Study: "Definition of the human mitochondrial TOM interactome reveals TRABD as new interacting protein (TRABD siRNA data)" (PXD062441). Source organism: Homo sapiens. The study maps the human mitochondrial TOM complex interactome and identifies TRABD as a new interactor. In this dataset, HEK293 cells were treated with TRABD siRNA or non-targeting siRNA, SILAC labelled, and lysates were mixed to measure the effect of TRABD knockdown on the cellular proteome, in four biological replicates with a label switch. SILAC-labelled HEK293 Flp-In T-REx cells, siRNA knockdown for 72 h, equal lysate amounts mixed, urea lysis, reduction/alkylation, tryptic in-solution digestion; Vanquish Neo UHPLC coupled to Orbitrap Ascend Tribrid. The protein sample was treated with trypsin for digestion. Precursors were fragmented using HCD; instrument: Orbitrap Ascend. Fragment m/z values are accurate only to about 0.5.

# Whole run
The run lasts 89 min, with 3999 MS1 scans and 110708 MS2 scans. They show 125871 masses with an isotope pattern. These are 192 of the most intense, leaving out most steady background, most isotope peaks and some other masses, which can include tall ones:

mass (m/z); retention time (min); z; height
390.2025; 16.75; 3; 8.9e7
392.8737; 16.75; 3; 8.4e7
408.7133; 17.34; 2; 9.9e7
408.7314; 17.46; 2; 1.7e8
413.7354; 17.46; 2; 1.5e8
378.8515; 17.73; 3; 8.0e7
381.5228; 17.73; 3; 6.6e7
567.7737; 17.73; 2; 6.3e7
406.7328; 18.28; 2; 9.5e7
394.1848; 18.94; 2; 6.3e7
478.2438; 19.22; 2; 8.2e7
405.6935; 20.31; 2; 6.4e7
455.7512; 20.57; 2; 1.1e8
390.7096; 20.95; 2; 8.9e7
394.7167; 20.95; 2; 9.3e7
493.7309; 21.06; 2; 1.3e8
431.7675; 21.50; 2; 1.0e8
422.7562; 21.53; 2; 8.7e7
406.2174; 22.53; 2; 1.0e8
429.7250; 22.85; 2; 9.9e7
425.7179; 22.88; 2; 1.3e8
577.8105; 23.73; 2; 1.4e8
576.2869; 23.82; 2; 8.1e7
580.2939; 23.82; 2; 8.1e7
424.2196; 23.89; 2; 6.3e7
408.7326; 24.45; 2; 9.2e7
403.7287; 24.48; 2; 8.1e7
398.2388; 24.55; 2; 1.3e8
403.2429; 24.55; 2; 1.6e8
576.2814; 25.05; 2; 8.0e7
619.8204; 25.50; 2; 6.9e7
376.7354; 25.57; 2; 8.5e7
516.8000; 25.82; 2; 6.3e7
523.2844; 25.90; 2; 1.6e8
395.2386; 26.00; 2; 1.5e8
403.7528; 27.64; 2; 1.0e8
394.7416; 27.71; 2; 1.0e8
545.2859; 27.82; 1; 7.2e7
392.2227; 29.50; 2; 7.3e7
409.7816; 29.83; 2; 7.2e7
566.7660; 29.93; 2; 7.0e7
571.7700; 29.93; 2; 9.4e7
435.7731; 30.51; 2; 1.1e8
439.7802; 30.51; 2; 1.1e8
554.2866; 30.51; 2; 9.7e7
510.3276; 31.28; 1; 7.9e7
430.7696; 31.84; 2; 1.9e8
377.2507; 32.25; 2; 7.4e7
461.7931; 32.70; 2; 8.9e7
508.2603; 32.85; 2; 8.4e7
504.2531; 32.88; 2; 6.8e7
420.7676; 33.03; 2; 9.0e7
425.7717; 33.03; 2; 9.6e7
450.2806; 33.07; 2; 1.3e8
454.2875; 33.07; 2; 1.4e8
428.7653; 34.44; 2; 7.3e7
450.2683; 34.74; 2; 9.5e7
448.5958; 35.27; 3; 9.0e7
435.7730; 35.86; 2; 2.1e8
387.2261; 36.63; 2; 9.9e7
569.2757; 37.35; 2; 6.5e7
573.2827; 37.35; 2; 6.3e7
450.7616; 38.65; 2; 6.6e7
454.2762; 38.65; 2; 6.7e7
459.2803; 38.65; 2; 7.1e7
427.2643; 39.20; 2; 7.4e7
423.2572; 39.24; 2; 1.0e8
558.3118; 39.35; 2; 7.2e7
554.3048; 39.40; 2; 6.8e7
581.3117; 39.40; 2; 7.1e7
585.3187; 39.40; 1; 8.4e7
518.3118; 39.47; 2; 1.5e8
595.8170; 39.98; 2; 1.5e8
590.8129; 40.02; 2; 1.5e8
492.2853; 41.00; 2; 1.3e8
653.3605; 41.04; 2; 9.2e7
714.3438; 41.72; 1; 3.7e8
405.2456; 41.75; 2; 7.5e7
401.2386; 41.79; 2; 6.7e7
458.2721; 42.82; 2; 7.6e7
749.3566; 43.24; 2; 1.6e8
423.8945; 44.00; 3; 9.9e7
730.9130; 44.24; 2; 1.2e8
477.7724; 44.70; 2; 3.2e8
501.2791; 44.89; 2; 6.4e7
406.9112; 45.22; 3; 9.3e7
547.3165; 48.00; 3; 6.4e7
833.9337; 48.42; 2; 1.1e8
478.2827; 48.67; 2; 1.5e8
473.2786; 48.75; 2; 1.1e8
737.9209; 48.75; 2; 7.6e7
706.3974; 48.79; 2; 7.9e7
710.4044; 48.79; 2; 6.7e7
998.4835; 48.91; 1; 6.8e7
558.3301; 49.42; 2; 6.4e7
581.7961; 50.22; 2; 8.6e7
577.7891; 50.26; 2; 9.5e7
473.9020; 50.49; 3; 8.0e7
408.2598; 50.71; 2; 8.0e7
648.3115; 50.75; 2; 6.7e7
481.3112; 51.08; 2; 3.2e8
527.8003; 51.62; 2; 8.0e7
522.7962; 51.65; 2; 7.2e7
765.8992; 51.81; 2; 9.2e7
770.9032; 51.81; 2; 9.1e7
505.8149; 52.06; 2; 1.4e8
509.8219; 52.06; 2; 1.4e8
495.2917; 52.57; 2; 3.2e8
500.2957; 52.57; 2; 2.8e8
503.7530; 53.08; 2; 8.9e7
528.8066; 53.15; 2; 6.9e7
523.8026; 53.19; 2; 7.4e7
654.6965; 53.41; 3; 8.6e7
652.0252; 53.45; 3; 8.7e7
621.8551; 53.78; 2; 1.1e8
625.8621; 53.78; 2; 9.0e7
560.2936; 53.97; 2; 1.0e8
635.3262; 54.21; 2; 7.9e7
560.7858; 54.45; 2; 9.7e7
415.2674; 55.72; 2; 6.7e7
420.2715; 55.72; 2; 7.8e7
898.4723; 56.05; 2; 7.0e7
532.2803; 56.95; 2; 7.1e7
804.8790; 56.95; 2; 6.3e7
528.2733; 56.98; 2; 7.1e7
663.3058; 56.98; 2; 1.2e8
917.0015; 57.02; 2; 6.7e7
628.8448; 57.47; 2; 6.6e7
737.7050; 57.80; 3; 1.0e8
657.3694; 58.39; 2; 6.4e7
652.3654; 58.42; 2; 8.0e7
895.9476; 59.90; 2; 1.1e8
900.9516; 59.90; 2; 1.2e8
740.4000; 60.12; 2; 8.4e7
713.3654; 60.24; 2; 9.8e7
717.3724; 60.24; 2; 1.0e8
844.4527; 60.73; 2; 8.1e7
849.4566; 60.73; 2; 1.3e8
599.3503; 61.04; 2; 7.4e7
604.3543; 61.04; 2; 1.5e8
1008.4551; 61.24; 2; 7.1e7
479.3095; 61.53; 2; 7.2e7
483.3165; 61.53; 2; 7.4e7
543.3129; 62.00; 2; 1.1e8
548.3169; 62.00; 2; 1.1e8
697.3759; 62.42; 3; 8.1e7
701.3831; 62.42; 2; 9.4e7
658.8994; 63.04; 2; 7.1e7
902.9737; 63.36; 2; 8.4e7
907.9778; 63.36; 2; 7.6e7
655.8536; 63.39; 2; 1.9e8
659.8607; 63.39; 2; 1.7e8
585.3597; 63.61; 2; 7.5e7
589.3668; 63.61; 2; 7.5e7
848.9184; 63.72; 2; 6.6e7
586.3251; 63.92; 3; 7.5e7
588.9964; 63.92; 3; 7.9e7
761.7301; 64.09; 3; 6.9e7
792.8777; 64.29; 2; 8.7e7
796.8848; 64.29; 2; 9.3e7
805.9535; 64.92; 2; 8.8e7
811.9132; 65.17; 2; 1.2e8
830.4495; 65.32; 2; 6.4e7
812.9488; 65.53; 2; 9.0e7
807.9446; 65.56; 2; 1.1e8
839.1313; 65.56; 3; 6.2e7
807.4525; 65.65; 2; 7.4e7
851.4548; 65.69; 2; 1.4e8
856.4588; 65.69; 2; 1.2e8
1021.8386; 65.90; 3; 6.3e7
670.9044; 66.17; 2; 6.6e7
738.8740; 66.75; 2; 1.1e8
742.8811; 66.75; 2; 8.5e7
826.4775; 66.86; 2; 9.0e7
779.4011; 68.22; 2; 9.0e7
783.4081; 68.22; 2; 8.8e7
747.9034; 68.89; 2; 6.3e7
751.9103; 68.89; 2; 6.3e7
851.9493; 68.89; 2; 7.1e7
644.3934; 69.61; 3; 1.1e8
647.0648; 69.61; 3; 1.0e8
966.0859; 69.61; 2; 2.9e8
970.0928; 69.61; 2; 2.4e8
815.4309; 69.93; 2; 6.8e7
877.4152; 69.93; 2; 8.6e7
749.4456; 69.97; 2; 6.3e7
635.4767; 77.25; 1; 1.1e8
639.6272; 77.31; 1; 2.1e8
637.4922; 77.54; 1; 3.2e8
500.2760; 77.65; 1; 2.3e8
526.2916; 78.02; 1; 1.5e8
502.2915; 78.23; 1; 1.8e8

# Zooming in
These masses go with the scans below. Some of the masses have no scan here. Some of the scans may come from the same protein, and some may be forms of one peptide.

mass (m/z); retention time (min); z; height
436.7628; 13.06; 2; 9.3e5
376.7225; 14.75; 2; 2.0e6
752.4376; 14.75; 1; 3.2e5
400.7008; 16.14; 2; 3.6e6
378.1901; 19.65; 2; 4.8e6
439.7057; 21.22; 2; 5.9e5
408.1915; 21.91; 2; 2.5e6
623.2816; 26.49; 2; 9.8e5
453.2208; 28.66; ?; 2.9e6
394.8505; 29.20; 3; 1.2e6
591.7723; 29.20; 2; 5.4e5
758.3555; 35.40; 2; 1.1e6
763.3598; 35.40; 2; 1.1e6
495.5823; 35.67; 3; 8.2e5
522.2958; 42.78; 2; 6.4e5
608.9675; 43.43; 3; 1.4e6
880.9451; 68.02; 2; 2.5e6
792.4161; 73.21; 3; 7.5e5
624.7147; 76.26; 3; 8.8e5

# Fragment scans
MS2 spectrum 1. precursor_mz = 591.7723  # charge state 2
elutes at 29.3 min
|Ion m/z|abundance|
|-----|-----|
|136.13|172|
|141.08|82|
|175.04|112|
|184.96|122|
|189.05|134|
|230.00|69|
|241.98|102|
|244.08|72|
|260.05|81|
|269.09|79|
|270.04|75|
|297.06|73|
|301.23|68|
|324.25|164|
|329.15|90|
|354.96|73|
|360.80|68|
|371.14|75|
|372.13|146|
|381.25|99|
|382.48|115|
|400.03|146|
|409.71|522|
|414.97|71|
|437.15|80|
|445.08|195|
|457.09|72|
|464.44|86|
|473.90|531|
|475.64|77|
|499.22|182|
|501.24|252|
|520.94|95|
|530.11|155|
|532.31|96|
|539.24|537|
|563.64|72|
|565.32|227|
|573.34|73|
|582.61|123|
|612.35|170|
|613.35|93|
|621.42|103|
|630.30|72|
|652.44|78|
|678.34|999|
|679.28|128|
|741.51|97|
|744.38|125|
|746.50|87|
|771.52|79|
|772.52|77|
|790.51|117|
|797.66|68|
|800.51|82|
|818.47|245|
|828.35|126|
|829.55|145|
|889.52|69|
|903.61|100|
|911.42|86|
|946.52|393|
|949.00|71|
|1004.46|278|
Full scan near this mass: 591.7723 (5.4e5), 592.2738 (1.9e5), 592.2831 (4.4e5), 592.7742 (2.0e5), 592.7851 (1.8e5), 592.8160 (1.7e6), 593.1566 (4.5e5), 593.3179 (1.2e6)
Matched peaks:
ion	m/z
y1	175.04
y5	621.42
y6	678.34
b2	189.05
b3	260.05
y4-NH3	457.09
b3-H2O	241.98
prec-H2O 2+	582.61
y6 M+1	679.28
Top candidate: MGAGM(cam)GFGLER, probable, 90%
From: Heterogeneous nuclear ribonucleoprotein M (HNRNPM, P52272)

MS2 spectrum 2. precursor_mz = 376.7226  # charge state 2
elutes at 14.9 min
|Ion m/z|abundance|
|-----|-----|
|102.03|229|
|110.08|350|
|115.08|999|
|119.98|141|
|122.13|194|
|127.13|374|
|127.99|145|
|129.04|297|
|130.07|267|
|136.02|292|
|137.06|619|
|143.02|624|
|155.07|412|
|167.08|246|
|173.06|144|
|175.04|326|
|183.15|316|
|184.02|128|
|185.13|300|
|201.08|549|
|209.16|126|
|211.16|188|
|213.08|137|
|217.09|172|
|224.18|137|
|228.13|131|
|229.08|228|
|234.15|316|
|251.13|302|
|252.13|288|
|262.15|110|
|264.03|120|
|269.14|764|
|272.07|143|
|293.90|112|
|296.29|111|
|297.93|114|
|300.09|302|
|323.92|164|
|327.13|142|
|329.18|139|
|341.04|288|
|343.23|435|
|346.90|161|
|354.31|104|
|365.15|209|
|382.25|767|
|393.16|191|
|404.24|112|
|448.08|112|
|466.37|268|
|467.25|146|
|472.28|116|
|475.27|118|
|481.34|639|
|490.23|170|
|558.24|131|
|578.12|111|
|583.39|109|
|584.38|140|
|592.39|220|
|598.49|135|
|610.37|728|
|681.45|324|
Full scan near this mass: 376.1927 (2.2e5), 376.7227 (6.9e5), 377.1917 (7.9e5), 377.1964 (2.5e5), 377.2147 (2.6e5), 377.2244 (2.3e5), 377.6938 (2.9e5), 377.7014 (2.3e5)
Matched peaks:
ion	m/z
y1	155.07
y2	269.14
y3	382.25
y4	481.34
y5	610.37
y6	681.45
b2	143.02
b3	272.07
y1-H2O	137.06
y2-H2O	251.13
y5-H2O	592.39
a2	115.08
Top candidate: AAEVLNK(+8), secure, 99%
From: Heterogeneous nuclear ribonucleoprotein M (HNRNPM, P52272)

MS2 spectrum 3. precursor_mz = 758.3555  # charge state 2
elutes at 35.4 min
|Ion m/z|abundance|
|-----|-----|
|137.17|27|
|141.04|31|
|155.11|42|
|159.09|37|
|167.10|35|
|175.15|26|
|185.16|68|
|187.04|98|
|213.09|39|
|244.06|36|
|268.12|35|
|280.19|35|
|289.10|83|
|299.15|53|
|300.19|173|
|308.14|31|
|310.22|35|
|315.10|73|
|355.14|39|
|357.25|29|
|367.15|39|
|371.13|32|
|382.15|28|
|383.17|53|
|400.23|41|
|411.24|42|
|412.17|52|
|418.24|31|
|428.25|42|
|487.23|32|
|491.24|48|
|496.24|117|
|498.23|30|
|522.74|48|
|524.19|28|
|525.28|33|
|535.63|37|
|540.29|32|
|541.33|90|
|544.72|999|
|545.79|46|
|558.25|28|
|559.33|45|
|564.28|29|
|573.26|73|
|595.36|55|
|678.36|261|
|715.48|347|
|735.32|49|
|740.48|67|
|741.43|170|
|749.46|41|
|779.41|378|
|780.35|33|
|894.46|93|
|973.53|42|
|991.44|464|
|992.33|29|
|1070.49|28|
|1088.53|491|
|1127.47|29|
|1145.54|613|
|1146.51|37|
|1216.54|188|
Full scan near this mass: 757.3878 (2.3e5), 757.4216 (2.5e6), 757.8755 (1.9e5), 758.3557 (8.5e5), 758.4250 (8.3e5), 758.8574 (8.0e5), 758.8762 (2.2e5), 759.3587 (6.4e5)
Matched peaks:
ion	m/z
y1	175.15
y3	289.10
y4	418.24
y6	678.36
y7	779.41
y8	894.46
y9	991.44
y9 2+	496.24
y10	1088.53
y10 2+	544.72
y11	1145.54
y11 2+	573.26
y12	1216.54
b2	187.04
b3	300.19
b4	371.13
b5	428.25
b6	525.28
y9-H2O	973.53
y11-H2O	1127.47
a2	159.09
prec-H2O 2+	749.46
y7 M+1	780.35
y9 M+1	992.33
y11 M+1	1146.51
Top candidate: GEIAGPPDTPYEGGR, secure, 99%
From: Ubiquitin-conjugating enzyme E2 K (UBE2K, P61086)

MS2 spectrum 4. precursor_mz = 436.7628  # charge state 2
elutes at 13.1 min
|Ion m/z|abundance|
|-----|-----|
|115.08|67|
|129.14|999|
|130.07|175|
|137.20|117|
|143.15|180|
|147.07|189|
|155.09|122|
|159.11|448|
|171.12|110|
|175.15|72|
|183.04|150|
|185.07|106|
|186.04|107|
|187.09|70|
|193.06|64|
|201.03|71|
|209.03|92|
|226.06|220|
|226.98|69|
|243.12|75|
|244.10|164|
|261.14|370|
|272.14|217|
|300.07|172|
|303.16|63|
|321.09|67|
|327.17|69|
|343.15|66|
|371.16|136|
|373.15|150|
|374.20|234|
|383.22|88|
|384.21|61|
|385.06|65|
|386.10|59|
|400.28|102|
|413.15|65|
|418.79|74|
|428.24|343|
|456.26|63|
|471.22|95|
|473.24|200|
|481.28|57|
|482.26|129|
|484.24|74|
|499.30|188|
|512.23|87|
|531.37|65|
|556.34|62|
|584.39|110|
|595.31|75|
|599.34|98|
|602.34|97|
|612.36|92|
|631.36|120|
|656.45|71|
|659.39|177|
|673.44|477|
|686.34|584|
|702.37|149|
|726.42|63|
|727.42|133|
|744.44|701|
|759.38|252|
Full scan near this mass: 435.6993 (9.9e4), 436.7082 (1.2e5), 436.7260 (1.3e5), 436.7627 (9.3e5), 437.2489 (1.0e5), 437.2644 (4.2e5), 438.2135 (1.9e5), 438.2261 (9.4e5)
Matched peaks:
ion	m/z
y1	147.07
y2	261.14
y3	374.20
y4	473.24
y5	602.34
y6	673.44
y7	744.44
b4	400.28
b5	499.30
b6	612.36
y1-H2O	129.14
y2-NH3	244.10
y4-NH3	456.26
y7-NH3	727.42
b2-NH3	183.04
b4-NH3	383.22
b5-H2O	481.28
b5-NH3	482.26
b6-NH3	595.31
a6 or y5-H2O	584.39
Top candidate: KAAEVLNK, secure, 99%
From: Heterogeneous nuclear ribonucleoprotein M (HNRNPM, P52272)

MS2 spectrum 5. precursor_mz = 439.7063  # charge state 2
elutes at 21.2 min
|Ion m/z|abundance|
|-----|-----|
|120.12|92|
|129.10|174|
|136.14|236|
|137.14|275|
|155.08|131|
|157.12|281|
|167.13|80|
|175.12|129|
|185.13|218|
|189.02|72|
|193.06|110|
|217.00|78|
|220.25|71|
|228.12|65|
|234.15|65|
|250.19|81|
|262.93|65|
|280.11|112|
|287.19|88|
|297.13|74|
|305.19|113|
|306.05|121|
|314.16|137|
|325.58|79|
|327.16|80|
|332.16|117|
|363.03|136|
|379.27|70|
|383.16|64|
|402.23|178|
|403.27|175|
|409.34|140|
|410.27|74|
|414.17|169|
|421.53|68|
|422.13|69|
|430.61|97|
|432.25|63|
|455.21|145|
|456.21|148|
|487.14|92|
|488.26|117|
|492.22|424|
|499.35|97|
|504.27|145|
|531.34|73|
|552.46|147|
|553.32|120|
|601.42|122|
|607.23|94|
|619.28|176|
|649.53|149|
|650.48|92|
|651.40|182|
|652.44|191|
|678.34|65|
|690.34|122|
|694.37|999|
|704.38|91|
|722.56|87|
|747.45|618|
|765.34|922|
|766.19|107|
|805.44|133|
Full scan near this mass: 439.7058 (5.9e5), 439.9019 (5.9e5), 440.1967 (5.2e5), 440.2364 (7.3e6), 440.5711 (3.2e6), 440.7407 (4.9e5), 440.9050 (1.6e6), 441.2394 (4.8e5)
Matched peaks:
ion	m/z
y2	332.16
y3	492.22
y4	607.23
y5	694.37
y6	765.34
y6 2+	383.16
y2-H2O	314.16
a2	157.12
y1 or b2	185.13
prec-H2O 2+	430.61
imm. F	120.12
y6 M+1	766.19
Top candidate: IASDC(cam)FR(+10), secure, 99%
From: NTF2-related export protein 2 (NXT2, Q9NPJ8) (or a close relative)

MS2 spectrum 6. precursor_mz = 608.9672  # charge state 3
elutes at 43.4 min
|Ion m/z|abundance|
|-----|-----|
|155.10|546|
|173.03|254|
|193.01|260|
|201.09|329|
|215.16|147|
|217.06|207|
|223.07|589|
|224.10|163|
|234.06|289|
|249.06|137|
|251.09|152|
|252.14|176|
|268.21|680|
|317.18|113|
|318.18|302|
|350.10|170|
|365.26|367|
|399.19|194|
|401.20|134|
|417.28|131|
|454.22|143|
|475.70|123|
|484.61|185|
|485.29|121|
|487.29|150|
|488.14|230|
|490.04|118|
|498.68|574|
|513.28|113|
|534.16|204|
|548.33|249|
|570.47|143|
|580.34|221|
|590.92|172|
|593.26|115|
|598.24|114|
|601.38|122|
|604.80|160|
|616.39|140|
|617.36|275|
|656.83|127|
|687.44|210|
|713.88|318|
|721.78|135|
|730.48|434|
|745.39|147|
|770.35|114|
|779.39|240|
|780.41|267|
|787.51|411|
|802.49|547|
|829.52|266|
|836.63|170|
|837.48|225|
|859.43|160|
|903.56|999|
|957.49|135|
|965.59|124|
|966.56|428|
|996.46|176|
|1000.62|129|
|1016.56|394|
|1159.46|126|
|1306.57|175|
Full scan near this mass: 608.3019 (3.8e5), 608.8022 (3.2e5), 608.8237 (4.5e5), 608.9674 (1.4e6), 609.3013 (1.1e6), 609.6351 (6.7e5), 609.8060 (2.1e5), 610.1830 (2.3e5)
Matched peaks:
ion	m/z
y1	155.10
y2	268.21
y4	454.22
y5	617.36
y6	730.48
y7	829.52
y8	966.56
y11 2+	656.83
y12 2+	713.88
y13 2+	787.51
b2	252.14
b3	399.19
b4	513.28
b6	802.49
b7	859.43
b8	996.46
b8 2+	498.68
b9 2+	548.33
b10 2+	604.80
b12 2+	721.78
b13 2+	779.39
b2-H2O	234.06
b13-H2O 2+	770.35
a4	485.29
Top candidate: DK(+8)FNEC(cam)GHVLYADIK(+8), secure, 99%
From: Heterogeneous nuclear ribonucleoprotein M (HNRNPM, P52272)

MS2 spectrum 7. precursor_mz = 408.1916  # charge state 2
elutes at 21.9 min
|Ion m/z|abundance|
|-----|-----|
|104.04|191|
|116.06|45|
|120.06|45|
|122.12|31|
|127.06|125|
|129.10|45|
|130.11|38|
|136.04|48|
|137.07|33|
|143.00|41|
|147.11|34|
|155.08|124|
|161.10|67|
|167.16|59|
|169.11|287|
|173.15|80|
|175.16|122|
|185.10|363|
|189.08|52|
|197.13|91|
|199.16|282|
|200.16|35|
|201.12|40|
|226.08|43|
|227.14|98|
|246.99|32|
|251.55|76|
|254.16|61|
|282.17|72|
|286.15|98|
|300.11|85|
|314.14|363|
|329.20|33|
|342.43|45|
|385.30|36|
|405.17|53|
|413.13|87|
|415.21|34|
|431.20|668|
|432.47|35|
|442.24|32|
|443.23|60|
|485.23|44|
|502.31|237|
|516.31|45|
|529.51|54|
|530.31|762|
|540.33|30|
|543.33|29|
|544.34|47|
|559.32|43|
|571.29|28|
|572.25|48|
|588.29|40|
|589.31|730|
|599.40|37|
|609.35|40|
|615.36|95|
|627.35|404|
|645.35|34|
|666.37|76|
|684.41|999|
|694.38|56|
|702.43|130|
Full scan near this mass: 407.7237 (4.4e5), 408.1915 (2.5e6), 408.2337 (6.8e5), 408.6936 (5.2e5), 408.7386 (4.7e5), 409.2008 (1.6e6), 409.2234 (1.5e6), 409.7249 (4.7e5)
Matched peaks:
ion	m/z
y1	185.10
y2	300.11
y3	431.20
y4	530.31
y5	627.35
y5 2+	314.14
y6	684.41
b2	189.08
b3	286.15
b4	385.30
b5	516.31
y1-H2O	167.16
y2-H2O	282.17
y3-H2O	413.13
y5-H2O	609.35
y6-H2O	666.37
a2	161.10
Top candidate: MGPVMDR(+10), secure, 99%
From: Heterogeneous nuclear ribonucleoprotein M (HNRNPM, P52272)

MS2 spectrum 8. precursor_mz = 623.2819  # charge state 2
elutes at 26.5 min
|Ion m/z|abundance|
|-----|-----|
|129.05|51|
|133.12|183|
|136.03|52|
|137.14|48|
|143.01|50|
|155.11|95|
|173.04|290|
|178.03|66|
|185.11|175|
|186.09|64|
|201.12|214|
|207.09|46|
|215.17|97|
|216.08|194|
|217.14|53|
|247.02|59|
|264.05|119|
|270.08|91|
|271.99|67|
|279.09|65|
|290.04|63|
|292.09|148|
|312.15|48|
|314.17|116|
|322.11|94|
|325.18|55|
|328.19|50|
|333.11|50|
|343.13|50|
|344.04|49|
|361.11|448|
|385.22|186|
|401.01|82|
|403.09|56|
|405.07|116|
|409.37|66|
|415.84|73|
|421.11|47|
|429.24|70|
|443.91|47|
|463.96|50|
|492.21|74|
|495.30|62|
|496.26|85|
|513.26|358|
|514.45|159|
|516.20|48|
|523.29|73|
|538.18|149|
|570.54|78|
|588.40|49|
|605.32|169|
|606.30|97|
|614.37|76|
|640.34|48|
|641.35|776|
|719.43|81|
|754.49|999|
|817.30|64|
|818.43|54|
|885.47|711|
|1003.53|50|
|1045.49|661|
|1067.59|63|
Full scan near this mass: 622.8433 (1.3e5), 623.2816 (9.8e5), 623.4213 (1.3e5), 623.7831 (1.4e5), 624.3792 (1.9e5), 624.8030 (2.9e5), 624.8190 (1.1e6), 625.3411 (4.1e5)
Matched peaks:
ion	m/z
y1	185.11
y2	314.17
y3	385.22
y4	513.26
y5	641.35
y6	754.49
y7	885.47
y8	1045.49
y8 2+	523.29
b2	201.12
b3	361.11
b4	492.21
b5	605.32
y4-H2O	495.30
y4-NH3	496.26
b3-H2O	343.13
a2	173.04
a3	333.11
prec-H2O 2+	614.37
y4 M+1	514.45
Top candidate: AEC(cam)MLQQAER(+10), secure, 99%
From: Plastin-2 (LCP1, P13796)

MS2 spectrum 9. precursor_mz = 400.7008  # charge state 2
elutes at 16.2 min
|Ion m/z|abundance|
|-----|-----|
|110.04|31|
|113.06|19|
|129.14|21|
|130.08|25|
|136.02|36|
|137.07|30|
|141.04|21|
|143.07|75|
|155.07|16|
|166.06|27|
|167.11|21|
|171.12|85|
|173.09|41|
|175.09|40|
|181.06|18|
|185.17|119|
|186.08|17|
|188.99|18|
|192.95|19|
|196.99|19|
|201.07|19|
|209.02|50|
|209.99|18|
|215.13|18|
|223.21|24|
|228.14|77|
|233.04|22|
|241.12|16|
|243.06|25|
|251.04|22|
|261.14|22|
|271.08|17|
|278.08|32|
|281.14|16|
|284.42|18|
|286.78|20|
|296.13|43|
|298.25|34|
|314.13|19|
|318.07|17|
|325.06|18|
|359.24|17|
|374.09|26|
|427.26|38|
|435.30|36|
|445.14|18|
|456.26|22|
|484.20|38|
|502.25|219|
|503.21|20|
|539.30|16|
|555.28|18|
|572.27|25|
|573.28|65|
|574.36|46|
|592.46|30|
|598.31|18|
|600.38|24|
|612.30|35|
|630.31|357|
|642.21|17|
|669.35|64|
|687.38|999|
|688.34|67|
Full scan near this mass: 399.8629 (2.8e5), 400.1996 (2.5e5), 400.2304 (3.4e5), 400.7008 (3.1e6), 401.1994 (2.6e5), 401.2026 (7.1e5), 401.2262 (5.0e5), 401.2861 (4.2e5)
Matched peaks:
ion	m/z
y1	185.17
y4	502.25
y5	573.28
y6	630.31
y7	687.38
b2	171.12
b3	228.14
y2-H2O	296.13
y3-H2O	427.26
y4-H2O	484.20
y6-H2O	612.30
y7-H2O	669.35
a2	143.07
y4 M+1	503.21
y7 M+1	688.34
Top candidate: LGGAGMER(+10), secure, 99%
From: Heterogeneous nuclear ribonucleoprotein M (HNRNPM, P52272)

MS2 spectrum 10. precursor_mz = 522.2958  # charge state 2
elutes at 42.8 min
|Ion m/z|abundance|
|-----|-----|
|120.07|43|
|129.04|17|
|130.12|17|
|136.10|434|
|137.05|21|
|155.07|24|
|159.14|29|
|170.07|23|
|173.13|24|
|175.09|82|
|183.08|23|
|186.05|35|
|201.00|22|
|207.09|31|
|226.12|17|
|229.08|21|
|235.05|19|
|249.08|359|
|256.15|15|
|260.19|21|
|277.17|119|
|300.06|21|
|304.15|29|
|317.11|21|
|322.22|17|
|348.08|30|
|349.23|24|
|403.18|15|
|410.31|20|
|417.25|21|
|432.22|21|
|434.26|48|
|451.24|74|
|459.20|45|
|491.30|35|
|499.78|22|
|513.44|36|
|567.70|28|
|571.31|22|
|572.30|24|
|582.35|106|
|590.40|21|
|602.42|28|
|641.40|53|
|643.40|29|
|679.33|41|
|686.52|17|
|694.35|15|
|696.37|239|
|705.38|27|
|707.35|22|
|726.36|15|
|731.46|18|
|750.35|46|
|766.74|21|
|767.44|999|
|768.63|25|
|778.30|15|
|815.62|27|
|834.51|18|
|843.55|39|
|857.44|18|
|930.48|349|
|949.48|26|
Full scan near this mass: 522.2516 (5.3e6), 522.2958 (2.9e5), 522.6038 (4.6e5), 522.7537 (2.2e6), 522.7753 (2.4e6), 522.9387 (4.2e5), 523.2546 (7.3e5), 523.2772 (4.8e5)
Matched peaks:
ion	m/z
y1	155.07
y2	226.12
y7	815.62
y8	930.48
b2	229.08
b6	705.38
a2	201.00
imm. Y	136.10
Top candidate: LDEYIAIAK(+8), secure, 99%
From: REST corepressor 1 (RCOR1, Q9UKL0) (or a close relative)

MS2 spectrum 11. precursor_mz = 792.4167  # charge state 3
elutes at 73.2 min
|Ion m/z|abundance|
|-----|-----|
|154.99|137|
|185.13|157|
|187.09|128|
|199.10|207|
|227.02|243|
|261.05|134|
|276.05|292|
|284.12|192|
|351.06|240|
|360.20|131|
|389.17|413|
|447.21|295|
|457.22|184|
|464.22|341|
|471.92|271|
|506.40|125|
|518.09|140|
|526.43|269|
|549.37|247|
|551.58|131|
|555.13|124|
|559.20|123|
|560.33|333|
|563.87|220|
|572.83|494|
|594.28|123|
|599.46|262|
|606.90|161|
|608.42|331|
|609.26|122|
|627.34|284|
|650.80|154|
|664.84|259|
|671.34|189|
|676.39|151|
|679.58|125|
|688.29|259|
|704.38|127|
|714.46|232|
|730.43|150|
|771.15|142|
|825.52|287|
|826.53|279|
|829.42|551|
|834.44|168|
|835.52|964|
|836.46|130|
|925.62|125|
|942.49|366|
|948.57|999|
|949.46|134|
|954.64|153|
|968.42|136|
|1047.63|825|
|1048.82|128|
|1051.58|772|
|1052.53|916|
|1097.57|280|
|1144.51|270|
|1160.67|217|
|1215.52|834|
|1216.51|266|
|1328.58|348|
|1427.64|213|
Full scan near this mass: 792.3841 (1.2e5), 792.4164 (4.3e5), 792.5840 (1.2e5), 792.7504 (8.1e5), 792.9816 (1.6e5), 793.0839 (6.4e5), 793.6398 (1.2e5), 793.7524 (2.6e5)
Matched peaks:
ion	m/z
y1	154.99
y2	284.12
y3	447.21
y4	560.33
y5	688.29
y6	835.52
y7	948.57
y8	1047.63
y9	1160.67
b3	351.06
b4	464.22
b5	627.34
b7	829.42
b8	942.49
b8 2+	471.92
b10	1144.51
b10 2+	572.83
b11	1215.52
b11 2+	608.42
b12	1328.58
b13	1427.64
b14 2+	771.15
y5-NH3	671.34
b10-H2O 2+	563.87
b11-H2O 2+	599.46
b12 2+ or y11-H2O 2+	664.84
b6 or b13 2+	714.46
y6 M+1	836.46
y7 M+1	949.46
y8 M+1	1048.82
b11 M+1	1216.51
Top candidate: VNHLYSDLSDALVIFQLYEK(+8), secure, 99%
From: Plastin-2 (LCP1, P13796)

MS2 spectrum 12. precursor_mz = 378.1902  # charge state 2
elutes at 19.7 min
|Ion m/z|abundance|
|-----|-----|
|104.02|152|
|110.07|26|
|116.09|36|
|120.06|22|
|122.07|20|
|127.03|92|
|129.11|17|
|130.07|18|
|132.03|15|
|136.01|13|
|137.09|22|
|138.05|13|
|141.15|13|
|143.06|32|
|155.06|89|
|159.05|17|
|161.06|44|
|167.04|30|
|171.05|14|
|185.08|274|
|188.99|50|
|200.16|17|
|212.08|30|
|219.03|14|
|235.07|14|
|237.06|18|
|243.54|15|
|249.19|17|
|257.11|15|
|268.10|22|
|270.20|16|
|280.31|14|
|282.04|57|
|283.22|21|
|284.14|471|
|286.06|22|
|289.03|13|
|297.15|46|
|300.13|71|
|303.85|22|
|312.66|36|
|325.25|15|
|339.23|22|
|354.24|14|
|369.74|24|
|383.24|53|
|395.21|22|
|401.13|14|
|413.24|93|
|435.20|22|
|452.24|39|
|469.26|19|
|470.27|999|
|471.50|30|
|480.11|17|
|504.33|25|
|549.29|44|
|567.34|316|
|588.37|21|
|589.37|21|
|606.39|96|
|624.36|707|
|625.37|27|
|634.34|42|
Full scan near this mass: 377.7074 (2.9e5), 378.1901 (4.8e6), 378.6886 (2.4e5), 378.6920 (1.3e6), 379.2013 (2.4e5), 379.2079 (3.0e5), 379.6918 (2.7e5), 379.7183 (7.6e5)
Matched peaks:
ion	m/z
y1	185.08
y2	300.13
y3	413.24
y4	470.27
y5	567.34
y5 2+	284.14
y6	624.36
y6 2+	312.66
b2	188.99
b3	286.06
y3-H2O	395.21
y4-H2O	452.24
y5-H2O	549.29
y6-H2O	606.39
b3-H2O	268.10
a2	161.06
y6 M+1	625.37
Top candidate: MGPGIDR(+10), secure, 99%
From: Heterogeneous nuclear ribonucleoprotein M (HNRNPM, P52272)

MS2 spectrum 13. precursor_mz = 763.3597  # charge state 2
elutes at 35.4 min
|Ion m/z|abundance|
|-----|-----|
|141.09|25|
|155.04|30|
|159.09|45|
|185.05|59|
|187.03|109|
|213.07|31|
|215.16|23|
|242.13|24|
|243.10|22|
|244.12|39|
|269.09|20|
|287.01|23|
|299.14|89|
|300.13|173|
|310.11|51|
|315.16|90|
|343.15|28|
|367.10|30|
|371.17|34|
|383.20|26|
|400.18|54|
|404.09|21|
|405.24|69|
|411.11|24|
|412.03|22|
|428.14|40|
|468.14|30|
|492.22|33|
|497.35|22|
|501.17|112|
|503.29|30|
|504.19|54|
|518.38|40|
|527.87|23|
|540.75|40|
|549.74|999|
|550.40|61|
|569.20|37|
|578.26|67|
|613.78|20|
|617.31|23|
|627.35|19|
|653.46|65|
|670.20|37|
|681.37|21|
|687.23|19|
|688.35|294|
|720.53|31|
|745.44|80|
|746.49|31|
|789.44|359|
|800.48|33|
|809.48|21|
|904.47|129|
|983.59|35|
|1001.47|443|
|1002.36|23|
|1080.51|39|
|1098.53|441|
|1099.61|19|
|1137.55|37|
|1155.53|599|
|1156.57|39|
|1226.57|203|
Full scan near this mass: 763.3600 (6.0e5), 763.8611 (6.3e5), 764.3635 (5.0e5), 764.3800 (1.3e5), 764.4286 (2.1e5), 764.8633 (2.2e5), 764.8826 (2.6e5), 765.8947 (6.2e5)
Against scan 3, the neutral mass is about 10.01 Da heavier. Shared peaks include that scan's b2, b3 and b4. Shifted by that mass: scan 3's y1 to 185.05, y3 to 299.14, y6 to 688.35, y7 to 789.44, y8 to 904.47.
Matched peaks:
ion	m/z
y1	185.05
y2	242.13
y3	299.14
y6	688.35
y7	789.44
y8	904.47
y9	1001.47
y9 2+	501.17
y10	1098.53
y10 2+	549.74
y11	1155.53
y11 2+	578.26
y12	1226.57
b2	187.03
b3	300.13
b4	371.17
y11-H2O	1137.55
a2	159.09
a4	343.15
a5	400.18
a6	497.35
y9 M+1	1002.36
y10 M+1	1099.61
y11 M+1	1156.57
Top candidate: GEIAGPPDTPYEGGR(+10), secure, 99%
From: Ubiquitin-conjugating enzyme E2 K (UBE2K, P61086)

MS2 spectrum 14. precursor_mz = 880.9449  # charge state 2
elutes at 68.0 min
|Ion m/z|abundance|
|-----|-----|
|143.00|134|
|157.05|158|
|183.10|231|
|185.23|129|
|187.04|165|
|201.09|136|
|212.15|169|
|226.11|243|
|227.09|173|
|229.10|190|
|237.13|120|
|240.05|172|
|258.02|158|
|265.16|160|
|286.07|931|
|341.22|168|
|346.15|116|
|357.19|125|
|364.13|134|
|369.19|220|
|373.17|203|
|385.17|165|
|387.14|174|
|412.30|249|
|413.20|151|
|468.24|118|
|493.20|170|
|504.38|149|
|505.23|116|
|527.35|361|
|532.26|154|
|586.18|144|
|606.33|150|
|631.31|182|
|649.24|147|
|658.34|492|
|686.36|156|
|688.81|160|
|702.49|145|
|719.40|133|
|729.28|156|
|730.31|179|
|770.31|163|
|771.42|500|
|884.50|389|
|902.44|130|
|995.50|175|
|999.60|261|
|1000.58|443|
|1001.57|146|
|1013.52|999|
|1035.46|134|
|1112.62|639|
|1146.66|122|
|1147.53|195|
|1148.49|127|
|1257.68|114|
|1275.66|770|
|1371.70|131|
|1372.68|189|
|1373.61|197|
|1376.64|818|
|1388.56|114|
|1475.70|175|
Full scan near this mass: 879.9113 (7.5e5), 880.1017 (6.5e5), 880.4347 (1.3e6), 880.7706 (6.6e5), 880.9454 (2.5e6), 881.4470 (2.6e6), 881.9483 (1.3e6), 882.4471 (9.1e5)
Matched peaks:
ion	m/z
y2	212.15
y3	341.22
y4	412.30
y5	527.35
y6	658.34
y7	771.42
y8	884.50
y9	1013.52
y10	1112.62
y11	1275.66
y12	1376.64
y12 2+	688.81
y13	1475.70
b2	157.05
b3	286.07
b4	385.17
b6	649.24
y9-H2O	995.50
y11-H2O	1257.68
b5-H2O	468.24
b6-H2O	631.31
a4	357.19
Top candidate: VGEVTYVELLMDAEGK(+8), secure, 99%
From: Heterogeneous nuclear ribonucleoprotein M (HNRNPM, P52272)

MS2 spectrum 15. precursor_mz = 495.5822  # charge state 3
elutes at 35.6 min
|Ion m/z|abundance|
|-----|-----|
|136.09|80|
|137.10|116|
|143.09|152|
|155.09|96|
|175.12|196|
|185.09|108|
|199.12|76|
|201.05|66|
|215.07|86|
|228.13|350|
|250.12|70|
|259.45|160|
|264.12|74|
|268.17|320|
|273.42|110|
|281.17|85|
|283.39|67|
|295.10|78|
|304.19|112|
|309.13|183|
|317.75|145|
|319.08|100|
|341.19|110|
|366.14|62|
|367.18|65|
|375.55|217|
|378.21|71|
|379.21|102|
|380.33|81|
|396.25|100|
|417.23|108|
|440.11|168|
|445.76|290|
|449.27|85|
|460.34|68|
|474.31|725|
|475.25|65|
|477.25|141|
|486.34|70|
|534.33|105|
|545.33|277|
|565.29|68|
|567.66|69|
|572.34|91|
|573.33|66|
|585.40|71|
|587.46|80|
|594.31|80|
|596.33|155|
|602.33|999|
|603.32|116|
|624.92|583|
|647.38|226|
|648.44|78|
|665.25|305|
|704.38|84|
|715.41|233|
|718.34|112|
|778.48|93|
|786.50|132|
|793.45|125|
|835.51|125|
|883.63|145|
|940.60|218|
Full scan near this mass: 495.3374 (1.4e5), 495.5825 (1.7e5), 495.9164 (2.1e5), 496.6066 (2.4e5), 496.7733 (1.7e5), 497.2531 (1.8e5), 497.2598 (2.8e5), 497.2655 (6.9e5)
Matched peaks:
ion	m/z
y1	175.12
y2	304.19
y3	417.23
y4	474.31
y7	715.41
y8	786.50
y9	883.63
y6-NH3	585.40
b2-H2O	228.13
b4-H2O	396.25
y5 2+ or b5 2+	273.42
y5 or b5	545.33
y6 or b6	602.33
y10 or b10	940.60
y4 M+1	475.25
Top candidate: M(cam)GPAMGPALGAGIER, outside chance, 30%; alternatively (cam)-MGPAMGPALGAGIER, outside chance, 25%; alternatively MGPAM(cam)GPALGAGIER, outside chance, 20%
Too few site-determining ions to place the modification firmly.
From: Heterogeneous nuclear ribonucleoprotein M (HNRNPM, P52272), if the peptide is right

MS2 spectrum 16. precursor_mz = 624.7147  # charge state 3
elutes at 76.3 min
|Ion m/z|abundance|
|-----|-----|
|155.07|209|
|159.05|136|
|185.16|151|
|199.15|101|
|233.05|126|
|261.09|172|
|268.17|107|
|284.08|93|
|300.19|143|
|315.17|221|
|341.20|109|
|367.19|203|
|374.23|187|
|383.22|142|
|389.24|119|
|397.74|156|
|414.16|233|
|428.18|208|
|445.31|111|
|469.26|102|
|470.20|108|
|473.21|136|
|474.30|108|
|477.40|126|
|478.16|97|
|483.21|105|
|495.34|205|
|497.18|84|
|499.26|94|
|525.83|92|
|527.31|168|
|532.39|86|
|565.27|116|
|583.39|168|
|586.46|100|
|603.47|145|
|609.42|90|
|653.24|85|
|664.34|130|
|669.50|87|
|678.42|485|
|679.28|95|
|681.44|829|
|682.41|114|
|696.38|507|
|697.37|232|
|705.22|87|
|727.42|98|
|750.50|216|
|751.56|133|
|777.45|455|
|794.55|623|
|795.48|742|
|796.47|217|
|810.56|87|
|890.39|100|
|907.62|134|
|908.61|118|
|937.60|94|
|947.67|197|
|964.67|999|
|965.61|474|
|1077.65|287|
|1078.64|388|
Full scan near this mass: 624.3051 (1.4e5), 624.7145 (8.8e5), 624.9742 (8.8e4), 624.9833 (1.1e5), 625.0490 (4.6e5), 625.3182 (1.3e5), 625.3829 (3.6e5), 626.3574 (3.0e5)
Matched peaks:
ion	m/z
y1	155.07
y2	268.17
y3	367.19
y4	495.34
y5	681.44
y5 2+	341.20
y6	794.55
y7	907.62
y8	964.67
y9	1077.65
y12 2+	727.42
b5	583.39
b6	696.38
b7	795.48
b10	1078.64
b5-H2O	565.27
b6-H2O	678.42
b9 2+ or y8 2+	483.21
b7-H2O or y6-NH3	777.45
b6-H2O M+1	679.28
y5 M+1	682.41
b6 M+1	697.37
b7 M+1	796.47
Top candidate: EGK(+8)PYLVLGLLWQVIK(+8), secure, 99%
From: Plastin-2 (LCP1, P13796)

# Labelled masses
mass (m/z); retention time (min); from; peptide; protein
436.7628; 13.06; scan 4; KAAEVLNK; HNRNPM
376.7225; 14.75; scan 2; AAEVLNK(+8); HNRNPM
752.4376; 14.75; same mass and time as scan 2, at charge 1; AAEVLNK(+8); HNRNPM
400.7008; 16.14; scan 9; LGGAGMER(+10); HNRNPM
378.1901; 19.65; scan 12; MGPGIDR(+10); HNRNPM
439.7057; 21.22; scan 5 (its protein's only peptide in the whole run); IASDC(cam)FR(+10); NXT2 (or a close relative) (rests on one peptide)
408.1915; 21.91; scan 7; MGPVMDR(+10); HNRNPM
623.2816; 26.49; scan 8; AEC(cam)MLQQAER(+10); LCP1
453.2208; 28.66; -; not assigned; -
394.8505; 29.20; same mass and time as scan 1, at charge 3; MGAGM(cam)GFGLER; HNRNPM
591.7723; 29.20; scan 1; MGAGM(cam)GFGLER; HNRNPM
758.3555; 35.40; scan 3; GEIAGPPDTPYEGGR; UBE2K
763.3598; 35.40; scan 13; GEIAGPPDTPYEGGR(+10); UBE2K
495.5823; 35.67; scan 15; M(cam)GPAMGPALGAGIER (only a guess); HNRNPM, if the peptide is right
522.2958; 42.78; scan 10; LDEYIAIAK(+8); RCOR1 (or a close relative)
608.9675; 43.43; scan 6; DK(+8)FNEC(cam)GHVLYADIK(+8); HNRNPM
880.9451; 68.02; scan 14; VGEVTYVELLMDAEGK(+8); HNRNPM
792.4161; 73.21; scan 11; VNHLYSDLSDALVIFQLYEK(+8); LCP1
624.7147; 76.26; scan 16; EGK(+8)PYLVLGLLWQVIK(+8); LCP1

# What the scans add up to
- Scans 1, 2, 4, 6, 7, 9, 12 and 14: 8 peptides of Heterogeneous nuclear ribonucleoprotein M (HNRNPM, P52272). These scans cover residues 95-110, 127-134, 404-418, 486-496, 544-550 and 671-685 of its 730 residues. Scan 15 may belong here too.
- Scans 8, 11 and 16: 3 peptides of Plastin-2 (LCP1, P13796). These scans cover residues 218-233, 334-343 and 413-432 of its 627 residues.